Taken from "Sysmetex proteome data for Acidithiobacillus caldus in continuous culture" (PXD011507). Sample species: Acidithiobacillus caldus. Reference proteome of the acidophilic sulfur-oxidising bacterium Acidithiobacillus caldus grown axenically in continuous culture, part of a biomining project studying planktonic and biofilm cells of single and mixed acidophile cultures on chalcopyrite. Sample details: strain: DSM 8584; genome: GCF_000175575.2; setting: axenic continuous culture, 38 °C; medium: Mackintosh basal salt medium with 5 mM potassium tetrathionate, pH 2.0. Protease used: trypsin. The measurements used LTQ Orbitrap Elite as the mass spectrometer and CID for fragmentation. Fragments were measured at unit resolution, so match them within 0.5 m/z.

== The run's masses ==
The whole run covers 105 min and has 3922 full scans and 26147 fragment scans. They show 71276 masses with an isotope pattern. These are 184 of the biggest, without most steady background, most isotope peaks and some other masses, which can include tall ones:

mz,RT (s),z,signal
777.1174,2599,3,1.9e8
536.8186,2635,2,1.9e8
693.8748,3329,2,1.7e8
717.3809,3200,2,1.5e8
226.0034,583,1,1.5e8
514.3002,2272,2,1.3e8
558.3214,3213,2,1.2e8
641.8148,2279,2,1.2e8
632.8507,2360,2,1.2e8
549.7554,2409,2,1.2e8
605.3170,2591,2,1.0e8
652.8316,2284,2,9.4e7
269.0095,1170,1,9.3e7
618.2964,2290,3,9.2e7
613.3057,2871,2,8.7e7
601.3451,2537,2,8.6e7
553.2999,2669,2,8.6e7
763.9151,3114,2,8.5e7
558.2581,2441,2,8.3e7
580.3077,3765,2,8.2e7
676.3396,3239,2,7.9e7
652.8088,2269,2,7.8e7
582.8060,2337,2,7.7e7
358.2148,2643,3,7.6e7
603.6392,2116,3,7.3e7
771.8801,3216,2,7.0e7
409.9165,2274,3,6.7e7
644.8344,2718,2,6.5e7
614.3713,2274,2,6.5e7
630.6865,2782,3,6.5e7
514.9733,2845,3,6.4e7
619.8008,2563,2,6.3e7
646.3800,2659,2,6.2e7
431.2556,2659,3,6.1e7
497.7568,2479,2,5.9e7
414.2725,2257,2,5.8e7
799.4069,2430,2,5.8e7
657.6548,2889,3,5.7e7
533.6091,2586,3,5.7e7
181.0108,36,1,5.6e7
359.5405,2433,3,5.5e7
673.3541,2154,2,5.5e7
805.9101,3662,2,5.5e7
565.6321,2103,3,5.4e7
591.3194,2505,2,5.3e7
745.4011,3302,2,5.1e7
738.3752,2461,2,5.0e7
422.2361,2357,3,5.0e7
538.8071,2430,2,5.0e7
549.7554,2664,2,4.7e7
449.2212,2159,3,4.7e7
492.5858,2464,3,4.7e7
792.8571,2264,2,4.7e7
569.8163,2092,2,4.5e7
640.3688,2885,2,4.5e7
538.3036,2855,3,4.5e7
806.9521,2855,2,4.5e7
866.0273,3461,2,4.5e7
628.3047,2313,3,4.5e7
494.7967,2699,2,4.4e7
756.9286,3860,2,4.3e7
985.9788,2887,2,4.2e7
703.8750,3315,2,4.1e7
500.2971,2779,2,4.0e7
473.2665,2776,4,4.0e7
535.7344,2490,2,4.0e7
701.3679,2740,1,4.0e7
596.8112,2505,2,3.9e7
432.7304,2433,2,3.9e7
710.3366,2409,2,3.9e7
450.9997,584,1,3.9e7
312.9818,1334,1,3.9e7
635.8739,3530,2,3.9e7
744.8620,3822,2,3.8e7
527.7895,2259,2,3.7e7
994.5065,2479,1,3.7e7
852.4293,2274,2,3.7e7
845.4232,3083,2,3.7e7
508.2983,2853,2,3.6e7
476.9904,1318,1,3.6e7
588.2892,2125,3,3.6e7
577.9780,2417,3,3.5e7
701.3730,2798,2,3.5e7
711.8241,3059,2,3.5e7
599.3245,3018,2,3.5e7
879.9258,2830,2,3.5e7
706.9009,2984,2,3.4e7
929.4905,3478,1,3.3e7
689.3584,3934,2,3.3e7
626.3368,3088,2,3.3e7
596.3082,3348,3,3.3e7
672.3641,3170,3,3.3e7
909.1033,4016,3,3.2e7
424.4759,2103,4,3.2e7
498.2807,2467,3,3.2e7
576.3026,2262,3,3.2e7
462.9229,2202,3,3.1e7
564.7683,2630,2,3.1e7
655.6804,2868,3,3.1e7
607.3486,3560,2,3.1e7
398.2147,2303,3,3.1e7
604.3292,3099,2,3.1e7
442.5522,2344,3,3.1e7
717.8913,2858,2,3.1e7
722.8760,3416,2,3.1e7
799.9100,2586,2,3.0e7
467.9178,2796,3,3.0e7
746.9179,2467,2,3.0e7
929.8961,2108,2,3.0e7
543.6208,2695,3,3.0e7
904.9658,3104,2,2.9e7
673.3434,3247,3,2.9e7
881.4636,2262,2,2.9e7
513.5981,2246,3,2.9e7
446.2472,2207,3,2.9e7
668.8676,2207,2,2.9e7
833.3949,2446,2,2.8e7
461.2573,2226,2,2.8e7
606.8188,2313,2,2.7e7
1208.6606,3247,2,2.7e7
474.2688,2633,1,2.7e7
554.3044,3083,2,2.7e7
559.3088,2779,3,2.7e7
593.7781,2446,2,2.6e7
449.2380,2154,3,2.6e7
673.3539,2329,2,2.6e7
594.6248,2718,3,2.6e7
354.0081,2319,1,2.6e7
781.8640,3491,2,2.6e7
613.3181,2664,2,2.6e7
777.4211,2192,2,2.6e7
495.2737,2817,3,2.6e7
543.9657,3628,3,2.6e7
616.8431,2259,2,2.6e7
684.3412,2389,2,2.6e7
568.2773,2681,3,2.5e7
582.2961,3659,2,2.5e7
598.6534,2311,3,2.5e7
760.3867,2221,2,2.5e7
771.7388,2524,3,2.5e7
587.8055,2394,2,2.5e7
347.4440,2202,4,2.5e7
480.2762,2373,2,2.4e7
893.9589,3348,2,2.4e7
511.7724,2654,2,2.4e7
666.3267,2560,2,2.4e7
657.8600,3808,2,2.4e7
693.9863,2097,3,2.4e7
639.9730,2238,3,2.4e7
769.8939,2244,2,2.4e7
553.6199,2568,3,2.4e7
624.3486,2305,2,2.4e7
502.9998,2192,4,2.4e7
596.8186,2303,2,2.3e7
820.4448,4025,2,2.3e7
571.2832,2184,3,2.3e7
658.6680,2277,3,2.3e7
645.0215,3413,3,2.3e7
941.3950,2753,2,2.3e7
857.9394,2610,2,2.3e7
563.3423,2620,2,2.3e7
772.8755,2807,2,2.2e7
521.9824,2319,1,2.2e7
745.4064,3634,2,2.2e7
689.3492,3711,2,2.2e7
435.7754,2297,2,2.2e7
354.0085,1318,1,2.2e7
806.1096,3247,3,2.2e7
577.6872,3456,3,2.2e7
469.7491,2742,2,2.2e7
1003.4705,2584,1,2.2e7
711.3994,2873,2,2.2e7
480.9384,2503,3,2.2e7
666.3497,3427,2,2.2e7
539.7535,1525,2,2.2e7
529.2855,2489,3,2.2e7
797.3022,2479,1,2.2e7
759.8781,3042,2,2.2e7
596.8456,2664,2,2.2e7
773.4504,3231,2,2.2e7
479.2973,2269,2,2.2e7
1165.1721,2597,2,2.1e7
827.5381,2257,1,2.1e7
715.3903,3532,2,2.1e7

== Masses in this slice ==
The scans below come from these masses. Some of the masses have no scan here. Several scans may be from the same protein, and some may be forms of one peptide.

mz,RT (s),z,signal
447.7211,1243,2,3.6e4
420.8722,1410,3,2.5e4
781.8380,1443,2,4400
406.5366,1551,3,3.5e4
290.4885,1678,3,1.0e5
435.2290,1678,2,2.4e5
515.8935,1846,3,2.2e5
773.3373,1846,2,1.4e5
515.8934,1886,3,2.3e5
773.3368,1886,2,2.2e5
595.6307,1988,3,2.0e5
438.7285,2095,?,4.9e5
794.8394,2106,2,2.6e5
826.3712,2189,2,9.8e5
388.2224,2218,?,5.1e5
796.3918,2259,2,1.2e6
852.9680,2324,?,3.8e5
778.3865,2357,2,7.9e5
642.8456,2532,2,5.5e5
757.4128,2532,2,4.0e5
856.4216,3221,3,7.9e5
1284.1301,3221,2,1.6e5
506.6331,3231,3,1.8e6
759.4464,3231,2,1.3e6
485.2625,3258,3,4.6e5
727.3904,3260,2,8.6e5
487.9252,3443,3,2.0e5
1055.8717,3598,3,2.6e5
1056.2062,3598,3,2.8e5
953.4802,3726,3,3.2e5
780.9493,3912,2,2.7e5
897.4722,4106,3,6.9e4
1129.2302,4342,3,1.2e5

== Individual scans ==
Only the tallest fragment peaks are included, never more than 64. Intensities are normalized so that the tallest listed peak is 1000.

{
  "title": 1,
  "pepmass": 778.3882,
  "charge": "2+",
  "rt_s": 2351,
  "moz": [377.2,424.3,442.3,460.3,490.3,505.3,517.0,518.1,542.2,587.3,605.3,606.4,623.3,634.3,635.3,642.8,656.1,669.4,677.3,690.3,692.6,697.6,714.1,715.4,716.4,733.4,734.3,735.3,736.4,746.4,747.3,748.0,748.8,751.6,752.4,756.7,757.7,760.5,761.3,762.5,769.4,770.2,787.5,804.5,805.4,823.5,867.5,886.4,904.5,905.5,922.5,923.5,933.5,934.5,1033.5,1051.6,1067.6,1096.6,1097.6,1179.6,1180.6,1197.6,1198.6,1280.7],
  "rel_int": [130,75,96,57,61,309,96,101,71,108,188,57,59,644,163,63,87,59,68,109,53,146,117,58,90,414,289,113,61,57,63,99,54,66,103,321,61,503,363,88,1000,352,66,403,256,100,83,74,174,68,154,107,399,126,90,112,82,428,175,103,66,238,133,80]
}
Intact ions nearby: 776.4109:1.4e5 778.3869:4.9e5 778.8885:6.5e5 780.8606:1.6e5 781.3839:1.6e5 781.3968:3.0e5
Putative peptide: SGTLTYEAVEQTTR
ID confidence: very high, 99%
From: Succinate--CoA ligase [ADP-forming] subunit alpha (sucD, A0A1E7YTK5)
Peak assignments: 769.4 [prec-H2O²⁺], 634.3 [y5], 1096.6 [y9], 733.4 [y6], 804.5 [y7], 933.5 [y8], 505.3 [y4], 1197.6 [y10], 605.3 [b6-H2O], 1097.6 [y9+i], 904.5 [b9-H2O], 635.3 [y5+i], 922.5 [b9], 1198.6 [y10+i], 377.2 [y3], 934.5 [y8+i], 1051.6 [b10], 923.5 [b9+i], 752.4 [b7], 1179.6 [b11], 823.5 [b8], 442.3 [b5-H2O], 716.4 [y6-NH3], 1033.5 [b10-H2O], 656.1 [y11²⁺], 1280.7 [b12], 787.5 [y7-NH3], 623.3 [b6], 715.4 [y6-H2O], 460.3 [b5], 606.4 [b6-H2O+i]

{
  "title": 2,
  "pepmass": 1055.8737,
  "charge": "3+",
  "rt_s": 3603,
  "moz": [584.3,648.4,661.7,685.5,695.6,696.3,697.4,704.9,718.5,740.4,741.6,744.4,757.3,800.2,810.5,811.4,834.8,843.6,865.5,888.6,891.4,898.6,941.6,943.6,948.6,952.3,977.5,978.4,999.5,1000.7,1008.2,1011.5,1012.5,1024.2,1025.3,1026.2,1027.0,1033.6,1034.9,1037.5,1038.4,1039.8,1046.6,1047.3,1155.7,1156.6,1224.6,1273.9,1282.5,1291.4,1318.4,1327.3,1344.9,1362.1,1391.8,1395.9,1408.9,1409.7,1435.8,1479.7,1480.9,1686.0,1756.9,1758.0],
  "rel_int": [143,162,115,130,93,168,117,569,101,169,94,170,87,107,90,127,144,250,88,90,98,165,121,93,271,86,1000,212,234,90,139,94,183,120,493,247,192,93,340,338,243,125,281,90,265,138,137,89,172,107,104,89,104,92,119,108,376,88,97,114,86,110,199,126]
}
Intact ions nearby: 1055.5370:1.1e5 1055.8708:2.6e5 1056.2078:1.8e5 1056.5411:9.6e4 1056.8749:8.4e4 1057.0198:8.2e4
Putative peptide: EQIAAAGPLGGSAQALSYAPGVGVTSYGNTGATK picked at isotope +1
ID confidence: high, 90%
From: TonB-dependent outer membrane receptor CirA2 (B7SUZ6)
Peak assignments: 704.9 [y15²⁺], 1025.3 [b23-H2O²⁺], 1408.9 [y15], 948.6 [b11-NH3 or y20-H2O²⁺], 1155.7 [y12], 843.6 [b18²⁺], 999.5 [y10], 1756.9 [b19], 898.6 [y9], 648.4 [y7], 584.3 [b6], 1156.6 [y12+i], 811.4 [y8], 1758.0 [b19+i], 1391.8 [y15-NH3], 1479.7 [y16], 1686.0 [b18], 1291.4 [y28²⁺], 1344.9 [b29²⁺], 1435.8 [b16], 1000.7 [y10+i], 1409.7 [y15+i], 865.5 [y18²⁺], 1480.9 [y16+i]

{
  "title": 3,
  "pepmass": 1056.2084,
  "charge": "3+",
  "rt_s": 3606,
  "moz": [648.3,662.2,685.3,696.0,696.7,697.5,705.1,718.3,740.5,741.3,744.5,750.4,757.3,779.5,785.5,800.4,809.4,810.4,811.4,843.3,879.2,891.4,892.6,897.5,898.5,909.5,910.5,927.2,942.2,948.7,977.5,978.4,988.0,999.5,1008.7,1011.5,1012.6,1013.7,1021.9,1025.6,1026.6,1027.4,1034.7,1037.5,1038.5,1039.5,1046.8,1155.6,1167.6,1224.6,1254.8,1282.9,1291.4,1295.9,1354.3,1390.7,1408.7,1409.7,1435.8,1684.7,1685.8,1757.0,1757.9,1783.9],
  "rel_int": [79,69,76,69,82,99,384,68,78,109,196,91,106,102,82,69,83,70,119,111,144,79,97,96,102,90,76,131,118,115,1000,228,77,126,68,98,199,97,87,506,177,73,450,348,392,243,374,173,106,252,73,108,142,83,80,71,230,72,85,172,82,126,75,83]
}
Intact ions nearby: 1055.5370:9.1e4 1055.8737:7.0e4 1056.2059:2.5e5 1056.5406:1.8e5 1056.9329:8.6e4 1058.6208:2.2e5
Putative peptide: EQIAAAGPLGGSAQALSYAPGVGVTSYGNTGATK picked at isotope +2
ID confidence: high, 90%
From: TonB-dependent outer membrane receptor CirA2 (B7SUZ6)
Peak assignments: 705.1 [y15²⁺], 1408.7 [y15], 1012.6 [y21-H2O²⁺], 1155.6 [y12], 879.2 [b19²⁺], 1291.4 [y28²⁺], 999.5 [y10], 1757.0 [b19], 811.4 [y8], 948.7 [y20-H2O²⁺], 898.5 [y9], 1021.9 [y21²⁺], 1435.8 [b16], 648.3 [y7], 740.5 [y16²⁺], 1757.9 [b19+i], 1254.8 [y13], 1409.7 [y15+i], 1390.7 [y15-H2O]

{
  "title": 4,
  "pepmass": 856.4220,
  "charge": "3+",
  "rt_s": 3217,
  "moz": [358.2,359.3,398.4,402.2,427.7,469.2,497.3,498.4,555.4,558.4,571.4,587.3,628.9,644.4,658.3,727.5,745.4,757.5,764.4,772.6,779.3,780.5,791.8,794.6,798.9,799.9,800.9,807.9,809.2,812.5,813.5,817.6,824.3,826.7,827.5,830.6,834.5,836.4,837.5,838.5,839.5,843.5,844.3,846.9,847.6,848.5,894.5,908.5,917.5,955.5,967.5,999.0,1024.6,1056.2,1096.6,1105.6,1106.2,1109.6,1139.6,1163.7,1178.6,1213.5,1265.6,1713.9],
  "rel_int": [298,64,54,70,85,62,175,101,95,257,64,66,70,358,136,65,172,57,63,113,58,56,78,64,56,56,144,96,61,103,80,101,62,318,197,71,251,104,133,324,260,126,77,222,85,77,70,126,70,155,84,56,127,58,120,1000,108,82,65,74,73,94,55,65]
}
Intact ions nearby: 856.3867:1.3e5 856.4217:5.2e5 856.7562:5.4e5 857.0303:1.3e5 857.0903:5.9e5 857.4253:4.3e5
Putative peptide: ATFDHYVTSGVSYDGLPVSNVPNK
ID confidence: very high, 99%
From: TonB-dependent outer membrane receptor CirA2 (B7SUZ6)
Peak assignments: 1105.6 [b21²⁺], 358.2 [y3], 834.5 [b7], 955.5 [b18²⁺], 800.9 [b15²⁺], 658.3 [y6], 837.5 [y8-NH3], 1024.6 [y10], 1096.6 [b21-H2O²⁺], 772.6 [b14²⁺], 836.4 [y8-H2O], 807.9 [y16-H2O²⁺], 427.7 [y8²⁺], 967.5 [y9], 791.8 [b15-H2O²⁺], 1178.6 [b11], 1139.6 [y11], 1713.9 [b16], 359.3 [y3+i], 571.4 [y5], 1056.2 [b20²⁺], 757.5 [y7], 1265.6 [b12]

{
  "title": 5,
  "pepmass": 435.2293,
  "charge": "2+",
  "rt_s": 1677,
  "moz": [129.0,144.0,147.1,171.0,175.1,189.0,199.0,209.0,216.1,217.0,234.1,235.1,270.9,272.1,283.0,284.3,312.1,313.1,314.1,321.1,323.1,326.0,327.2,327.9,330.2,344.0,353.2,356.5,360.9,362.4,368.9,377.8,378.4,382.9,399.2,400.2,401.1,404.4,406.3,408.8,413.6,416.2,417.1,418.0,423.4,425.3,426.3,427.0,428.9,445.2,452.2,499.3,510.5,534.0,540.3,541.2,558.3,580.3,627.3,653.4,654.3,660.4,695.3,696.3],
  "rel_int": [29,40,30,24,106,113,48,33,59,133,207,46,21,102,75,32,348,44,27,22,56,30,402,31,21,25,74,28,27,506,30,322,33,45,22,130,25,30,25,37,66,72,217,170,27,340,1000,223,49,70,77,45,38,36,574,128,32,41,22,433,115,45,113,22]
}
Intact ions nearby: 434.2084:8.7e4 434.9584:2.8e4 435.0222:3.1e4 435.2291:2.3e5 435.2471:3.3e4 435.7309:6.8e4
Putative peptide: DTLDIHR
ID confidence: very high, 99%
From: Ferritin (BAE27_15605, A0A1E7Z0V5)
Peak assignments: 426.3 [prec-H2O²⁺], 540.3 [y4], 653.4 [y5], 327.2 [y5²⁺], 312.1 [y2], 425.3 [y3], 377.8 [y6²⁺], 417.1 [a4], 217.0 [b2], 541.2 [y4+i], 654.3 [y5+i], 189.0 [a2], 695.3 [b6], 175.1 [y1], 445.2 [b4], 199.0 [b2-H2O], 558.3 [b5], 696.3 [b6+i], 330.2 [b3]

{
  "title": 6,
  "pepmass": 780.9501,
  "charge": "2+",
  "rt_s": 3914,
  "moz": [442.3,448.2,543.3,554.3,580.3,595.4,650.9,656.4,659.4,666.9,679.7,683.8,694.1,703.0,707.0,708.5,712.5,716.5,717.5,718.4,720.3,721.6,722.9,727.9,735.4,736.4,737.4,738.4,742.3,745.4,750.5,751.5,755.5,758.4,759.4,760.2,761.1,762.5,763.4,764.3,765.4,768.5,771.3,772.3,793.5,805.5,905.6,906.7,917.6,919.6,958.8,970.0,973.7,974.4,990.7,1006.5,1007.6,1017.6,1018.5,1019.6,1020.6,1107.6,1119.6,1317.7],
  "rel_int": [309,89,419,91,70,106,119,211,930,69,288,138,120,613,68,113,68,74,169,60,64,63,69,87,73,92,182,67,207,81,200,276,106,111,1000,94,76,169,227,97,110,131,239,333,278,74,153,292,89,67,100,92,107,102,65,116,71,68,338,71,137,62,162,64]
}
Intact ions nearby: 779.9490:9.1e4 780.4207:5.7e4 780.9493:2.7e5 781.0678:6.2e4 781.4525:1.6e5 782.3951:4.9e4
Putative peptide: [Carbamyl]-ISPLSNLHITPGIR
ID confidence: high, 85%
From: TonB-dependent outer membrane receptor CirA2 (B7SUZ6)
Peak assignments: 659.4 [y12²⁺], 703.0 [y13²⁺], 543.3 [y5], 1018.5 [b9], 772.3 [prec-H2O²⁺], 442.3 [y4], 793.5 [y7], 656.4 [y6], 750.5 [b7-H2O], 1119.6 [b10], 905.6 [b8], 1020.6 [y9], 768.5 [b7], 694.1 [b13²⁺ or y13-H2O²⁺], 554.3 [y10²⁺], 1019.6 [b9+i], 990.7 [a9], 1317.7 [y12], 1107.6 [y10]

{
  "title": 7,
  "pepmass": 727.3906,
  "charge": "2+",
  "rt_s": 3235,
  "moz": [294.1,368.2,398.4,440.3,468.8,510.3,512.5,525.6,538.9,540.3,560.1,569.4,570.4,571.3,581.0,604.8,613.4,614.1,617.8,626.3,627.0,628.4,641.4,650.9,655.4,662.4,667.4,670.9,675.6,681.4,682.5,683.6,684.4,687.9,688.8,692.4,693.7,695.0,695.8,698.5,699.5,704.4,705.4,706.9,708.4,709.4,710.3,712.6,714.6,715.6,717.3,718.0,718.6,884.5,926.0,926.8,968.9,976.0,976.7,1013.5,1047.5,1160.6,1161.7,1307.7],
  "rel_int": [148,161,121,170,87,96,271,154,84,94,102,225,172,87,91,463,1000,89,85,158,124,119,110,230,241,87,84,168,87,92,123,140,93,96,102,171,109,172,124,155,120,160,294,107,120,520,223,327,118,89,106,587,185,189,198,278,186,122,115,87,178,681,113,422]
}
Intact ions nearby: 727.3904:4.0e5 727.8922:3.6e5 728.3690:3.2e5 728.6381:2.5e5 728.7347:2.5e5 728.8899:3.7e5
Putative peptide: LDQELREYLFK
ID confidence: very high, 99%
From: Ferritin (BAE27_15605, A0A1E7Z0V5)
Peak assignments: 613.4 [y9²⁺], 1160.6 [b9], 718.0 [prec-H2O²⁺], 1307.7 [b10], 884.5 [b7], 1047.5 [b8], 570.4 [y4], 670.9 [y10²⁺], 294.1 [y2], 1161.7 [b9+i], 681.4 [y5-H2O], 571.3 [y4+i]

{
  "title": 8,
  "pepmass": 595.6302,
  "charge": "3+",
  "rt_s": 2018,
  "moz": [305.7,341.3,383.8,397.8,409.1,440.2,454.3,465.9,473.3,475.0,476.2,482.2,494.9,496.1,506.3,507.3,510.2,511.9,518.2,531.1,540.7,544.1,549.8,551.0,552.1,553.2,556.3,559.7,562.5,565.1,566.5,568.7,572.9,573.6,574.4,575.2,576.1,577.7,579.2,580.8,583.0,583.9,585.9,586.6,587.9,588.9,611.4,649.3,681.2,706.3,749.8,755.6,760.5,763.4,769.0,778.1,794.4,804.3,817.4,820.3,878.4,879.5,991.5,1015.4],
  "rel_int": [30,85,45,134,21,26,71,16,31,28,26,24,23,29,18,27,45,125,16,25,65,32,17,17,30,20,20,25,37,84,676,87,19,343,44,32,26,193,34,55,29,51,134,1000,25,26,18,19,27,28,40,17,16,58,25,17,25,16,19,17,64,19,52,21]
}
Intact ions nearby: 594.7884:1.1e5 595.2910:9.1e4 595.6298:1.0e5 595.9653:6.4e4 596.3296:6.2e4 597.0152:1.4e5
Putative peptide: RMGHAGAIIDGGSGSAAEK
ID confidence: very high, 99%
From: Succinate--CoA ligase [ADP-forming] subunit alpha (sucD, A0A1E7YTK5)
Peak assignments: 397.8 [b8²⁺], 511.9 [b10²⁺], 568.7 [b12²⁺], 341.3 [b7²⁺], 878.4 [y10], 763.4 [y9], 991.5 [y11], 562.5 [y6], 706.3 [y8], 681.2 [b7], 794.4 [b8], 482.2 [b4], 879.5 [y10+i]

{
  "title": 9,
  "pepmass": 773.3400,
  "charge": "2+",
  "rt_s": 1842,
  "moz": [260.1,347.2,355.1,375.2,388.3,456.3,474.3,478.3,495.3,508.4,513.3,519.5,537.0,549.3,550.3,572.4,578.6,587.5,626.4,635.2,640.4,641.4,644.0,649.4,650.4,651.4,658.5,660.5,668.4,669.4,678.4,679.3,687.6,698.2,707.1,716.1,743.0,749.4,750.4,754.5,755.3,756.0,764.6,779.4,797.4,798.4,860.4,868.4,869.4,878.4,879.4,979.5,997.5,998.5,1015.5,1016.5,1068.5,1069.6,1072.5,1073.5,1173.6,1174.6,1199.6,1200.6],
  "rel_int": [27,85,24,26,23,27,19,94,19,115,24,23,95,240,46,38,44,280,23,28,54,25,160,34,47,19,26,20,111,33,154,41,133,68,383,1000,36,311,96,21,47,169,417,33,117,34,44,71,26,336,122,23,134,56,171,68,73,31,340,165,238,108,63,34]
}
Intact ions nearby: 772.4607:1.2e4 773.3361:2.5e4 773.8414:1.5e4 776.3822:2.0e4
Putative peptide: DGSITGHEAEAMGRD
ID confidence: very high, 99%
From: Ferritin (BAE27_15605, A0A1E7Z0V5)
Peak assignments: 716.1 [y14²⁺], 764.6 [prec-H2O²⁺], 707.1 [b14²⁺ or y14-H2O²⁺], 1072.5 [y10], 878.4 [y8], 749.4 [y7], 587.5 [y11²⁺], 549.3 [y5], 1173.6 [y11], 1015.5 [y9], 1073.5 [y10+i], 644.0 [y12²⁺], 678.4 [y6], 997.5 [b10], 687.6 [y13²⁺], 879.4 [y8+i], 797.4 [b8], 508.4 [y9²⁺], 668.4 [b7], 1174.6 [y11+i], 750.4 [y7+i], 537.0 [y10²⁺], 478.3 [y4], 347.2 [y3], 1068.5 [b11], 868.4 [b9], 1016.5 [y9+i], 1199.6 [b12], 640.4 [a7], 650.4 [b7-H2O], 550.3 [y5+i], 860.4 [y8-H2O], 679.3 [y6+i], 1200.6 [b12+i], 798.4 [b8+i], 779.4 [b8-H2O], 669.4 [b7+i], 1069.6 [b11+i], 260.1 [b3], 456.3 [b5-H2O], 869.4 [b9+i], 375.2 [y7²⁺], 513.3 [b6-H2O], 355.1 [b4-H2O], 979.5 [b10-H2O], 474.3 [b5]

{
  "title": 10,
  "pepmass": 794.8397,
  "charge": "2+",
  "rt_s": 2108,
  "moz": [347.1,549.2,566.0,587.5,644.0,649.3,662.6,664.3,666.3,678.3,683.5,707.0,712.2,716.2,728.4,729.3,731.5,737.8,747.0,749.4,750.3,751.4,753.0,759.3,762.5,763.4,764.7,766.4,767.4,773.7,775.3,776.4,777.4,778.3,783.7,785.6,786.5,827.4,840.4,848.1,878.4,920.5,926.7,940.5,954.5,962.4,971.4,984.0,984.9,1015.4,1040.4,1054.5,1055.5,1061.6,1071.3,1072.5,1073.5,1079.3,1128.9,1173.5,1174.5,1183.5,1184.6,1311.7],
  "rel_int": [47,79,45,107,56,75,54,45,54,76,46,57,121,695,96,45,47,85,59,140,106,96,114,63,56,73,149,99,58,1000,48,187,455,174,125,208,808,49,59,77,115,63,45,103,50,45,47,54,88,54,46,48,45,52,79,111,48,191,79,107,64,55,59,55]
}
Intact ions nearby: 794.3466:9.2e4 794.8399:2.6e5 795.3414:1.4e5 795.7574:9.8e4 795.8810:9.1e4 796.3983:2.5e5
Against scan 9, the neutral mass is about 43.00 Da heavier. The peaks in common include that scan's y7, y8, y9, y10, y11, y11²⁺, y12²⁺ and y14²⁺. Moved by the same mass: scan 9's b8 to 840.4, b10 to 1040.4.
Putative peptide: [Carbamyl]-DGSITGHEAEAMGRD
ID confidence: high, 85%
From: Ferritin (BAE27_15605, A0A1E7Z0V5)
Peak assignments: 716.2 [y14²⁺], 749.4 [y7], 878.4 [y8], 1072.5 [y10], 1173.5 [y11], 587.5 [y11²⁺], 728.4 [b14²⁺], 549.2 [y5], 678.3 [y6], 1174.5 [y11+i], 840.4 [b8], 644.0 [y12²⁺], 1015.4 [y9], 1073.5 [y10+i], 1054.5 [y10-H2O], 731.5 [y7-H2O], 347.1 [y3], 1040.4 [b10]

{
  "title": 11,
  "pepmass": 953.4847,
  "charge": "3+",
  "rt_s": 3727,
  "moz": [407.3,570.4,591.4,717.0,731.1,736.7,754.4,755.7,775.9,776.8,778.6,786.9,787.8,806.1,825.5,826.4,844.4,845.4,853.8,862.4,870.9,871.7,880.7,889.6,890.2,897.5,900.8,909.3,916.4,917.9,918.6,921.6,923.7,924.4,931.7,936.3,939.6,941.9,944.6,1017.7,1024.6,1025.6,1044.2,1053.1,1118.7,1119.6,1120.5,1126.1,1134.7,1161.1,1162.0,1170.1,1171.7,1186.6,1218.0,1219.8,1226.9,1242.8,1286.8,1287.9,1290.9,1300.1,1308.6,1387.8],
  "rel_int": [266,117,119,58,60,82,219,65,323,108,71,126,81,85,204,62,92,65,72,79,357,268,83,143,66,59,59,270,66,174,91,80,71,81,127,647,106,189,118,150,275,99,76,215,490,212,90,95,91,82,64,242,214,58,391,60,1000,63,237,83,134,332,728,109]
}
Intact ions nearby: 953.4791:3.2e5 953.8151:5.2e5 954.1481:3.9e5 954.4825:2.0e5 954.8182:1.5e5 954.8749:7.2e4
Putative peptide: FINLQTHYTPAGQTDFAQAYALYPK
ID confidence: very high, 99%
From: TonB-dependent outer membrane receptor CirA2 (B7SUZ6)
Peak assignments: 1226.9 [b22²⁺], 1308.6 [b23²⁺], 1118.7 [b9], 870.9 [y16²⁺], 1300.1 [y23²⁺], 1024.6 [y9], 909.3 [b16-H2O²⁺], 407.3 [y3], 1170.1 [b21²⁺], 1286.8 [y11 or b11], 754.4 [y6], 1053.1 [b19²⁺], 1171.7 [y10], 1119.6 [b9+i], 825.5 [y7], 917.9 [b16²⁺], 1017.7 [b8 or b18²⁺], 1290.9 [y23-H2O²⁺], 786.9 [y14²⁺ or b14²⁺], 591.4 [y5], 944.6 [b17-H2O²⁺], 1387.8 [y12], 1025.6 [y9+i], 844.4 [b15²⁺], 1134.7 [b20²⁺], 736.7 [b13²⁺], 921.6 [y17²⁺], 1044.2 [b19-H2O²⁺], 1242.8 [y22²⁺], 826.4 [y7+i]

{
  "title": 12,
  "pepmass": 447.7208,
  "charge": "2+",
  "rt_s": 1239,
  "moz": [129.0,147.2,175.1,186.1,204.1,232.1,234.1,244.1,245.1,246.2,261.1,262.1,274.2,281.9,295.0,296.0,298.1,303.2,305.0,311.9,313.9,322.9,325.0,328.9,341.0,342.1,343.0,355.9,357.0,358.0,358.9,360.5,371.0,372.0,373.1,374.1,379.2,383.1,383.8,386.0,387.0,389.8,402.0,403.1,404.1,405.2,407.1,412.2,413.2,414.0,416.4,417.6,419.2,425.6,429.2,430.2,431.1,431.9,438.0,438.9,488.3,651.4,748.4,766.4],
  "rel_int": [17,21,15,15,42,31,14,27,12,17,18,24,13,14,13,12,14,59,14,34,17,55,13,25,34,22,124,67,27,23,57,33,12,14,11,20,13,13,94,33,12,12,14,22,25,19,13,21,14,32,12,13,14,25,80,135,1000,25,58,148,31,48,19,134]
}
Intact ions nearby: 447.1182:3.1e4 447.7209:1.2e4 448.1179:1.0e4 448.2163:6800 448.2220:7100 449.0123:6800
Putative peptide: GADYNAGVK
ID confidence: very high, 99%
From: TonB-dependent outer membrane receptor CirA2 (B7SUZ6)
Peak assignments: 438.9 [prec-H2O²⁺], 766.4 [y7], 383.8 [y7²⁺], 303.2 [y3], 651.4 [y6], 488.3 [y5], 244.1 [b3], 147.2 [y1]

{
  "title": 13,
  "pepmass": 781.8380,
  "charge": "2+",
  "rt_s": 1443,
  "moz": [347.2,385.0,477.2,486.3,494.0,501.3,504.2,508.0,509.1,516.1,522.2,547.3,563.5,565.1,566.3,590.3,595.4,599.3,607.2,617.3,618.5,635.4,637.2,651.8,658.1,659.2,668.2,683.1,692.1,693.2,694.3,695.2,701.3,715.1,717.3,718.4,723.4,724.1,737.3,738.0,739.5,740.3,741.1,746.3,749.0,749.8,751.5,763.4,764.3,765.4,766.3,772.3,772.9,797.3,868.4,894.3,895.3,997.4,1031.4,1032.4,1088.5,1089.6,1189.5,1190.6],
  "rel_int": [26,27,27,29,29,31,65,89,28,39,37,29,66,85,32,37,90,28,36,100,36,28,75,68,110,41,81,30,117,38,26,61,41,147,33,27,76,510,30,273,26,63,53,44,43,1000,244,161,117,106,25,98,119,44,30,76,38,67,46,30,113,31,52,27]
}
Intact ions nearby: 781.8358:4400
Putative peptide: DGSITGHEAEAM[Oxidation]GRD picked at isotope +1
ID confidence: very high, 99%
From: Ferritin (BAE27_15605, A0A1E7Z0V5)
Peak assignments: 724.1 [y14²⁺], 715.1 [b14²⁺ or y14-H2O²⁺], 1088.5 [y10], 772.3 [prec-H2O²⁺], 595.4 [y11²⁺], 565.1 [y5], 668.2 [b7], 894.3 [y8], 997.4 [b10], 1189.5 [y11], 1031.4 [y9], 797.3 [b8], 895.3 [y8+i], 566.3 [y5+i], 1089.6 [y10+i], 1032.4 [y9+i], 868.4 [b9], 477.2 [y4-NH3], 1190.6 [y11+i], 347.2 [y3]

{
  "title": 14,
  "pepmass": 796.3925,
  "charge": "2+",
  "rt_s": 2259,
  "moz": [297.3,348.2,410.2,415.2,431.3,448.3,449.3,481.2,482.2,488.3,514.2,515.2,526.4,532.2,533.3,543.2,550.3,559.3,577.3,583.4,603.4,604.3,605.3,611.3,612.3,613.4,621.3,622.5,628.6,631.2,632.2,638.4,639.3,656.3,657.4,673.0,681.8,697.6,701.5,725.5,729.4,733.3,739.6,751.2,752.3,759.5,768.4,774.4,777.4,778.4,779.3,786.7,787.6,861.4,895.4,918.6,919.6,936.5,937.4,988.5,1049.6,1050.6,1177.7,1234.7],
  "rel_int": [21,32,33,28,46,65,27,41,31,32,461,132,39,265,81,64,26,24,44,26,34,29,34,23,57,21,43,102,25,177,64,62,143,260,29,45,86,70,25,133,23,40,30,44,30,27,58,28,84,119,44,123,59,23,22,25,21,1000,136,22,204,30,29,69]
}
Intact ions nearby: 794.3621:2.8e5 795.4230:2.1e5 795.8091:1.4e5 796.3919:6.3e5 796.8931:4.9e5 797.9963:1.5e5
Putative peptide: NDQGQLPAANTSFTK
ID confidence: very high, 99%
From: TonB-dependent outer membrane receptor CirA2 (B7SUZ6)
Peak assignments: 936.5 [y9], 656.3 [b6], 1049.6 [y10], 639.3 [b6-NH3], 937.4 [y9+i], 725.5 [a7], 681.8 [y13²⁺], 1234.7 [y12], 543.2 [b5], 638.4 [b6-H2O], 768.4 [y7], 1050.6 [y10+i], 1177.7 [y11], 657.4 [b6+i], 415.2 [b4], 583.4 [y5], 895.4 [b9]

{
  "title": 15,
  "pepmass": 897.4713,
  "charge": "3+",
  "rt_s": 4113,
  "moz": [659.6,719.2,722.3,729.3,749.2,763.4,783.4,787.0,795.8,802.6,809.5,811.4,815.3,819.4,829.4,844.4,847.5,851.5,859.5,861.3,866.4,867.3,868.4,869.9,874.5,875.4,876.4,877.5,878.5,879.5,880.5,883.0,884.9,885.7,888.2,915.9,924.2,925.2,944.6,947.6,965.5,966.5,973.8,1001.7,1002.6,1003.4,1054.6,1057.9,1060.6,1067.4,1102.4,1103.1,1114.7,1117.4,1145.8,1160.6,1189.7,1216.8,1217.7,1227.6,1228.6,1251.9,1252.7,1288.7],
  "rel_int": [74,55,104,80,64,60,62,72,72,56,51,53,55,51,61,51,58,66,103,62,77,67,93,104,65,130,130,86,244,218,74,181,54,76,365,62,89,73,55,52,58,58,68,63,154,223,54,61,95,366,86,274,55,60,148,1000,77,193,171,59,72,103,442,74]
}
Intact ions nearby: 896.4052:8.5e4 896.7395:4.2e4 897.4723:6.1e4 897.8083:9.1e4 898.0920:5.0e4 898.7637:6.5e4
Putative peptide: no confident match

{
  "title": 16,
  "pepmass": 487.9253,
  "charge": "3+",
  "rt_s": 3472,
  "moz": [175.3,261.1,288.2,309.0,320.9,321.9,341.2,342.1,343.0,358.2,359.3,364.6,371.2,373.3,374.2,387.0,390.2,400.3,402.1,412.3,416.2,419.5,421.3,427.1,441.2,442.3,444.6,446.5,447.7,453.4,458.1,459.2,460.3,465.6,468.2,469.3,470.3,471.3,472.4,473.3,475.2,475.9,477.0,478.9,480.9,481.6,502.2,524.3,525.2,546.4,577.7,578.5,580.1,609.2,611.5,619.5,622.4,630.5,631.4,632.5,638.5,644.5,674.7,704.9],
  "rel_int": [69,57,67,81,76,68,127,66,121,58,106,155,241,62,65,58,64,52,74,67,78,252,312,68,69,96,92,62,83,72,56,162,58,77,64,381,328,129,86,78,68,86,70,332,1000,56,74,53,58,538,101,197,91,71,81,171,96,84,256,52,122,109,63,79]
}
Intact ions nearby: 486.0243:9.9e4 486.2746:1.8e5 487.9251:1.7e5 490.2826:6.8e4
Putative peptide: unknown

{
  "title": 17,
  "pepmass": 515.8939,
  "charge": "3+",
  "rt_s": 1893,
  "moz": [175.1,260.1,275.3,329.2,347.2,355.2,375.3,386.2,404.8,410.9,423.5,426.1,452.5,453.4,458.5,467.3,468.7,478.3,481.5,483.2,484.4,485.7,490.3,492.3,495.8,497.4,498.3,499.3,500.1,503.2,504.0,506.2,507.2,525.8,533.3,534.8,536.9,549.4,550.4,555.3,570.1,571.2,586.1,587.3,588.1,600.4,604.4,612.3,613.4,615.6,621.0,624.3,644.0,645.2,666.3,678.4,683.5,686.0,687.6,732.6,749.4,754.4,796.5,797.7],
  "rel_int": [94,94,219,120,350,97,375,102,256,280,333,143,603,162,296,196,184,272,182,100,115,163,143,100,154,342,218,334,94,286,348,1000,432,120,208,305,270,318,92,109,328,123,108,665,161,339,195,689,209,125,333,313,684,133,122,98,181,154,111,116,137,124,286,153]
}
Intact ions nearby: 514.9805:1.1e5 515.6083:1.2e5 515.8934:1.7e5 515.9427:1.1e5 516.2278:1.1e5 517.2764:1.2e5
Same neutral mass as scan 9, at another charge. The peaks in common include scan 9's y5, y6, y7, y7²⁺, y10²⁺, y11²⁺, y12²⁺ and y13²⁺.
Putative peptide: DGSITGHEAEAMGRD
ID confidence: very high, 99%
From: Ferritin (BAE27_15605, A0A1E7Z0V5)
Peak assignments: 644.0 [y12²⁺], 587.3 [y11²⁺], 375.3 [y7²⁺], 347.2 [y3], 600.4 [b12²⁺], 499.3 [b10²⁺], 549.4 [y5], 534.8 [b11²⁺], 478.3 [y4], 536.9 [y10²⁺], 275.3 [y5²⁺], 749.4 [y7], 329.2 [y3-H2O], 687.6 [y13²⁺], 678.4 [y6], 355.2 [b4-H2O], 260.1 [b3], 550.4 [y5+i]

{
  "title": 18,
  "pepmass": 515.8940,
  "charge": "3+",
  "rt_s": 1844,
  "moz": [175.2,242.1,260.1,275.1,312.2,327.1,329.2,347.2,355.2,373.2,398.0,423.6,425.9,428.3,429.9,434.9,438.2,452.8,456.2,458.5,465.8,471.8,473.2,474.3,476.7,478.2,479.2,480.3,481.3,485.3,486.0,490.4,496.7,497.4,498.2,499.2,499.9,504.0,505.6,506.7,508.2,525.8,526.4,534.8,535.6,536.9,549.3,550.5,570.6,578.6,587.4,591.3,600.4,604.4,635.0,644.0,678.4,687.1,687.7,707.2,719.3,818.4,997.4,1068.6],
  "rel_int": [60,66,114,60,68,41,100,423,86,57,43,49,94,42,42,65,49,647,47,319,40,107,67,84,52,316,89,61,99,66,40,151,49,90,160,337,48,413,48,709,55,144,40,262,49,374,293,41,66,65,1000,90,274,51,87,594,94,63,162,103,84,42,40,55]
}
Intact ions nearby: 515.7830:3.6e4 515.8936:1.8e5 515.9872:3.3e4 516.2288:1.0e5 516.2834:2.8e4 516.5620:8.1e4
The same precursor as scan 17. Recurring here: that scan's y4, y5, y5²⁺, y6, y10²⁺, y11²⁺, y12²⁺ and y13²⁺.
Putative peptide: DGSITGHEAEAMGRD
ID confidence: very high, 99%
From: Ferritin (BAE27_15605, A0A1E7Z0V5)
Peak assignments: 587.4 [y11²⁺], 644.0 [y12²⁺], 347.2 [y3], 536.9 [y10²⁺], 499.2 [b10²⁺], 458.5 [y13³⁺], 478.2 [y4], 549.3 [y5], 600.4 [b12²⁺], 534.8 [b11²⁺], 687.7 [y13²⁺], 490.4 [b10-H2O²⁺], 525.8 [b11-H2O²⁺], 260.1 [b3], 471.8 [b14³⁺ or y14-H2O³⁺], 329.2 [y3-H2O], 678.4 [y6], 425.9 [b9-H2O²⁺], 591.3 [b12-H2O²⁺], 479.2 [y4+i], 635.0 [y12-H2O²⁺], 355.2 [b4-H2O], 474.3 [b5], 242.1 [b3-H2O], 434.9 [b9²⁺], 275.1 [y5²⁺], 373.2 [b4], 508.2 [y9²⁺], 1068.6 [b11], 456.2 [b5-H2O], 550.5 [y5+i], 997.4 [b10]

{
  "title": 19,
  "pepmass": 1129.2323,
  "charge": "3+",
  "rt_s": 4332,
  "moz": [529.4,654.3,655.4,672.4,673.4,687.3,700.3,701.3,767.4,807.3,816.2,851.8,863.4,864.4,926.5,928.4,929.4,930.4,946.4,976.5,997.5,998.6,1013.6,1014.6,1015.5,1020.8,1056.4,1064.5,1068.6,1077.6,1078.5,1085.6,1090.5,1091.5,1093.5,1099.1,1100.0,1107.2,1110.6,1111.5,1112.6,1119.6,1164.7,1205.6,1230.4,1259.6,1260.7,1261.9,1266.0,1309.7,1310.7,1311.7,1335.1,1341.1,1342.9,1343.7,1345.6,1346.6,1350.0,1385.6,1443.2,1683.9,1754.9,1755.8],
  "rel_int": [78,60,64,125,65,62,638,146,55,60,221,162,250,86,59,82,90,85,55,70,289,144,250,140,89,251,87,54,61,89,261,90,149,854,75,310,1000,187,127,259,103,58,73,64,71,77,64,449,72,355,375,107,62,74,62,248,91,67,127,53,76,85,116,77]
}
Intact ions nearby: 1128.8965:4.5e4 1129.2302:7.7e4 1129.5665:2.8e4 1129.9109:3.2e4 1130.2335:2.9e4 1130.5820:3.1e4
Putative peptide: unknown

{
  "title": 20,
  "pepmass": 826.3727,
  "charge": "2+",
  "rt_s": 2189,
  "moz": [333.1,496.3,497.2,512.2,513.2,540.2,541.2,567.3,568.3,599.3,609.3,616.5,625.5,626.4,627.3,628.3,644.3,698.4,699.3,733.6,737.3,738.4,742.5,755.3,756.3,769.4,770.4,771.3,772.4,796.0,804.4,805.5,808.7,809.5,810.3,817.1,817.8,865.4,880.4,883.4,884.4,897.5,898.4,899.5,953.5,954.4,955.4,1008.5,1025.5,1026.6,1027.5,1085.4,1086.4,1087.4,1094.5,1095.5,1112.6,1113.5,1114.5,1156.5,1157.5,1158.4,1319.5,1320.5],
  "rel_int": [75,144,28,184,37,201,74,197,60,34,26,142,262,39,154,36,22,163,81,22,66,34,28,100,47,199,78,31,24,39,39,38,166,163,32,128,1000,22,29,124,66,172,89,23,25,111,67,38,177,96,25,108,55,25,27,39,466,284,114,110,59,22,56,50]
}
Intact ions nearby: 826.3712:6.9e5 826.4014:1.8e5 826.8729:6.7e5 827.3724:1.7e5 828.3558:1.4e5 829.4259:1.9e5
Putative peptide: [Gln->pyro-Glu]-QGSFHSQQAMAYGTR
ID confidence: very high, 99%
From: Succinate--CoA ligase [ADP-forming] subunit alpha (sucD, A0A1E7YTK5)
Peak assignments: 817.8 [prec-H2O²⁺], 1112.6 [y10], 1113.5 [y10+i], 625.5 [y11²⁺], 540.2 [b5], 769.4 [y7], 567.3 [y5], 512.2 [a5], 1025.5 [y9], 897.5 [y8], 698.4 [y6], 627.3 [b6], 496.3 [y4], 616.5 [y11-H2O²⁺], 883.4 [b8], 954.4 [b9], 1156.5 [b11], 1085.4 [b10], 755.3 [b7], 1026.6 [y9+i], 898.4 [y8+i], 699.3 [y6+i], 770.4 [y7+i], 333.1 [y3], 541.2 [b5+i], 955.4 [b9+i], 737.3 [b7-H2O], 884.4 [b8+i], 568.3 [y5+i], 1157.5 [b11+i], 1319.5 [b12], 1086.4 [b10+i], 1320.5 [b12+i], 756.3 [b7+i], 1095.5 [y10-NH3], 1008.5 [y9-NH3], 628.3 [b6+i], 599.3 [a6], 880.4 [y8-NH3], 497.2 [y4+i], 742.5 [y13²⁺], 1094.5 [y10-H2O], 609.3 [b6-H2O], 865.4 [b8-H2O]

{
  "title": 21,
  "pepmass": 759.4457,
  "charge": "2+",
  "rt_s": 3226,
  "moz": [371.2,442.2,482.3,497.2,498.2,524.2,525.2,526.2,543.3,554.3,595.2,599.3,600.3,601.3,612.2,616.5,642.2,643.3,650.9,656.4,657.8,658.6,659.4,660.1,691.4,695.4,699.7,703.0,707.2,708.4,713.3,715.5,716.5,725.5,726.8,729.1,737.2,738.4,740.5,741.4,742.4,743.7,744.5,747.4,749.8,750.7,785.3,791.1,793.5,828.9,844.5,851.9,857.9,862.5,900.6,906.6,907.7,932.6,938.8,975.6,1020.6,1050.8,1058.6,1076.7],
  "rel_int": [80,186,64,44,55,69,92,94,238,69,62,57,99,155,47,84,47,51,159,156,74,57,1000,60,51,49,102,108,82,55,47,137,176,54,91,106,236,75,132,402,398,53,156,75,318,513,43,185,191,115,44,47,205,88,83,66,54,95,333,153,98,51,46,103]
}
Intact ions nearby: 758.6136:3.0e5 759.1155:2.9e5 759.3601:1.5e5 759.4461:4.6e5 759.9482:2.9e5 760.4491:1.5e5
Compared with scan 6, this peptide measures about 43.01 Da lighter. Shared peaks include scan 6's y4, y5, y6, y7, y9, y12²⁺ and y13²⁺. Moved by the same mass: that scan's b7 to 725.5, b8 to 862.5, b9 to 975.6, b10 to 1076.7.
Putative peptide: ISPLSNLHITPGIR
ID confidence: very high, 99%
From: TonB-dependent outer membrane receptor CirA2 (B7SUZ6)
Peak assignments: 659.4 [y12²⁺], 750.7 [prec-H2O²⁺], 543.3 [y5], 793.5 [y7], 442.2 [y4], 656.4 [y6], 975.6 [b9], 703.0 [y13²⁺], 1076.7 [b10], 1020.6 [y9], 862.5 [b8], 906.6 [y8], 595.2 [b6-NH3], 498.2 [b5], 725.5 [b7], 1058.6 [b10-H2O], 844.5 [b8-H2O]

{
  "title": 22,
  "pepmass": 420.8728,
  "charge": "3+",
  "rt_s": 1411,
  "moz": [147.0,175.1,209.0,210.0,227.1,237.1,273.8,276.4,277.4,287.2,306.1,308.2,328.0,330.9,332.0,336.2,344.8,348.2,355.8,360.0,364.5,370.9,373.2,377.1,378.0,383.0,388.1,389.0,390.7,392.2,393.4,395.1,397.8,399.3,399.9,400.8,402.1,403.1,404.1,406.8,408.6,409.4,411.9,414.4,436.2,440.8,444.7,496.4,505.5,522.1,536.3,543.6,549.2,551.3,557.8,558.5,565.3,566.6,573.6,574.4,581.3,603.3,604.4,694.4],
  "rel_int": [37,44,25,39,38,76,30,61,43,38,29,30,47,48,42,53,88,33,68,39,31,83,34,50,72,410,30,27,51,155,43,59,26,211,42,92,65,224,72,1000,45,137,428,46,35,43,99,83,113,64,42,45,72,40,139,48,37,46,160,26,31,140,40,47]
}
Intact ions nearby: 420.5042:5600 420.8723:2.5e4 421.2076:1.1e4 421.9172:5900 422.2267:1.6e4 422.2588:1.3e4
Putative peptide: [Carbamyl]-AHEGLHEAPEK
ID confidence: high, 85%
From: Ferritin (BAE27_15605, A0A1E7Z0V5)
Peak assignments: 411.9 [y7²⁺], 383.0 [y10³⁺], 573.6 [y5], 557.8 [b10²⁺], 409.4 [b7²⁺], 505.5 [y9²⁺], 444.7 [y4 or b8²⁺], 344.8 [b6²⁺], 496.4 [y9-H2O²⁺], 574.4 [y5+i]

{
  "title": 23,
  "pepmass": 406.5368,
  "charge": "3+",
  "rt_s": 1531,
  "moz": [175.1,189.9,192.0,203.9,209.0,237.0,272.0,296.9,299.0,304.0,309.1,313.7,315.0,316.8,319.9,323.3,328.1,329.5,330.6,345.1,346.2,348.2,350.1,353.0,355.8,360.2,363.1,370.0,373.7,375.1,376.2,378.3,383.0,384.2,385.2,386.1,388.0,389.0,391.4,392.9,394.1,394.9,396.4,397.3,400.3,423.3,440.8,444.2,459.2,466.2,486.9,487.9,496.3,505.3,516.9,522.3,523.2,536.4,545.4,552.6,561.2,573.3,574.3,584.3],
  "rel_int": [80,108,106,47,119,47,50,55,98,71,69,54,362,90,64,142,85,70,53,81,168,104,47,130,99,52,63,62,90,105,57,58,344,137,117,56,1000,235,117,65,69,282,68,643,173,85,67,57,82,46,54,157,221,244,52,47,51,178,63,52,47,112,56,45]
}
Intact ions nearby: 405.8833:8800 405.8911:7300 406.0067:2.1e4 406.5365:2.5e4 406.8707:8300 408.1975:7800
Against scan 22, this peptide measures about 43.01 Da lighter. Recurring here: scan 22's y5, y9²⁺ and y10³⁺. Shifted by that mass, divided by the ion's charge: scan 22's b6²⁺ to 323.3, b7²⁺ to 388.0, b10²⁺ to 536.4.
Putative peptide: AHEGLHEAPEK
ID confidence: very high, 99%
From: Ferritin (BAE27_15605, A0A1E7Z0V5)
Peak assignments: 388.0 [b7²⁺], 315.0 [b9³⁺], 383.0 [y10³⁺], 505.3 [y9²⁺], 536.4 [b10²⁺], 323.3 [b6²⁺], 209.0 [b2], 573.3 [y5], 355.8 [y6²⁺], 423.3 [b8²⁺], 444.2 [y4], 574.3 [y5+i]

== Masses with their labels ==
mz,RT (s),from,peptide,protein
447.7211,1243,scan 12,GADYNAGVK,TonB-dependent outer membrane receptor CirA2 (B7SUZ6)
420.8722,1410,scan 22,[Carbamyl]-AHEGLHEAPEK,Ferritin (A0A1E7Z0V5)
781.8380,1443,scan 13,DGSITGHEAEAM[Oxidation]GRD picked at isotope +1,Ferritin (A0A1E7Z0V5)
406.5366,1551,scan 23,AHEGLHEAPEK,Ferritin (A0A1E7Z0V5)
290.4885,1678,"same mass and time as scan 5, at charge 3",DTLDIHR,Ferritin (A0A1E7Z0V5)
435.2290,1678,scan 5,DTLDIHR,Ferritin (A0A1E7Z0V5)
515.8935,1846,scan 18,DGSITGHEAEAMGRD,Ferritin (A0A1E7Z0V5)
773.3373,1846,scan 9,DGSITGHEAEAMGRD,Ferritin (A0A1E7Z0V5)
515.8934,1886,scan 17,DGSITGHEAEAMGRD,Ferritin (A0A1E7Z0V5)
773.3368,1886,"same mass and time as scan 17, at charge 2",DGSITGHEAEAMGRD,Ferritin (A0A1E7Z0V5)
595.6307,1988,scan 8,RMGHAGAIIDGGSGSAAEK,sucD
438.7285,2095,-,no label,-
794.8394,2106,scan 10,[Carbamyl]-DGSITGHEAEAMGRD,Ferritin (A0A1E7Z0V5)
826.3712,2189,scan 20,[Gln->pyro-Glu]-QGSFHSQQAMAYGTR,sucD
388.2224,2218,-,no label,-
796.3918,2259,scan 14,NDQGQLPAANTSFTK,TonB-dependent outer membrane receptor CirA2 (B7SUZ6)
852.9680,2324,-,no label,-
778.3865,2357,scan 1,SGTLTYEAVEQTTR,sucD
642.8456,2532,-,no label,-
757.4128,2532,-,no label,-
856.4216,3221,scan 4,ATFDHYVTSGVSYDGLPVSNVPNK,TonB-dependent outer membrane receptor CirA2 (B7SUZ6)
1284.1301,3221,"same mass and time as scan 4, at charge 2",ATFDHYVTSGVSYDGLPVSNVPNK,TonB-dependent outer membrane receptor CirA2 (B7SUZ6)
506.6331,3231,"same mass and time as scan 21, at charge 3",ISPLSNLHITPGIR,TonB-dependent outer membrane receptor CirA2 (B7SUZ6)
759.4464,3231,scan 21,ISPLSNLHITPGIR,TonB-dependent outer membrane receptor CirA2 (B7SUZ6)
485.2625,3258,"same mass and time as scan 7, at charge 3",LDQELREYLFK,Ferritin (A0A1E7Z0V5)
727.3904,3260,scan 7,LDQELREYLFK,Ferritin (A0A1E7Z0V5)
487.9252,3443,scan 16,no label,-
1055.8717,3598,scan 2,EQIAAAGPLGGSAQALSYAPGVGVTSYGNTGATK picked at isotope +1,TonB-dependent outer membrane receptor CirA2 (B7SUZ6)
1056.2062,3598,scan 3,EQIAAAGPLGGSAQALSYAPGVGVTSYGNTGATK picked at isotope +2,TonB-dependent outer membrane receptor CirA2 (B7SUZ6)
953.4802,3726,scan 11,FINLQTHYTPAGQTDFAQAYALYPK,TonB-dependent outer membrane receptor CirA2 (B7SUZ6)
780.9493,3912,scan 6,[Carbamyl]-ISPLSNLHITPGIR,TonB-dependent outer membrane receptor CirA2 (B7SUZ6)
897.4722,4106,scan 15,no label,-
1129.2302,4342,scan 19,no label,-

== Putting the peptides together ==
- Scans 1, 8 and 20: 3 peptides of Succinate--CoA ligase [ADP-forming] subunit alpha (sucD, A0A1E7YTK5). These scans cover residues 20-34, 154-167 and 244-262 of its 290 residues.
- Scans 2, 3, 4, 6, 11, 12, 14 and 21: 6 peptides of TonB-dependent outer membrane receptor CirA2 (B7SUZ6). These scans cover residues 98-131, 471-524, 573-581 and 654-677 of its 799 residues.
- Scans 5, 7, 9, 10, 13, 17, 18, 22 and 23: 4 peptides of Ferritin (BAE27_15605, A0A1E7Z0V5). These scans cover residues 2-12, 16-22 and 78-103 of its 103 residues.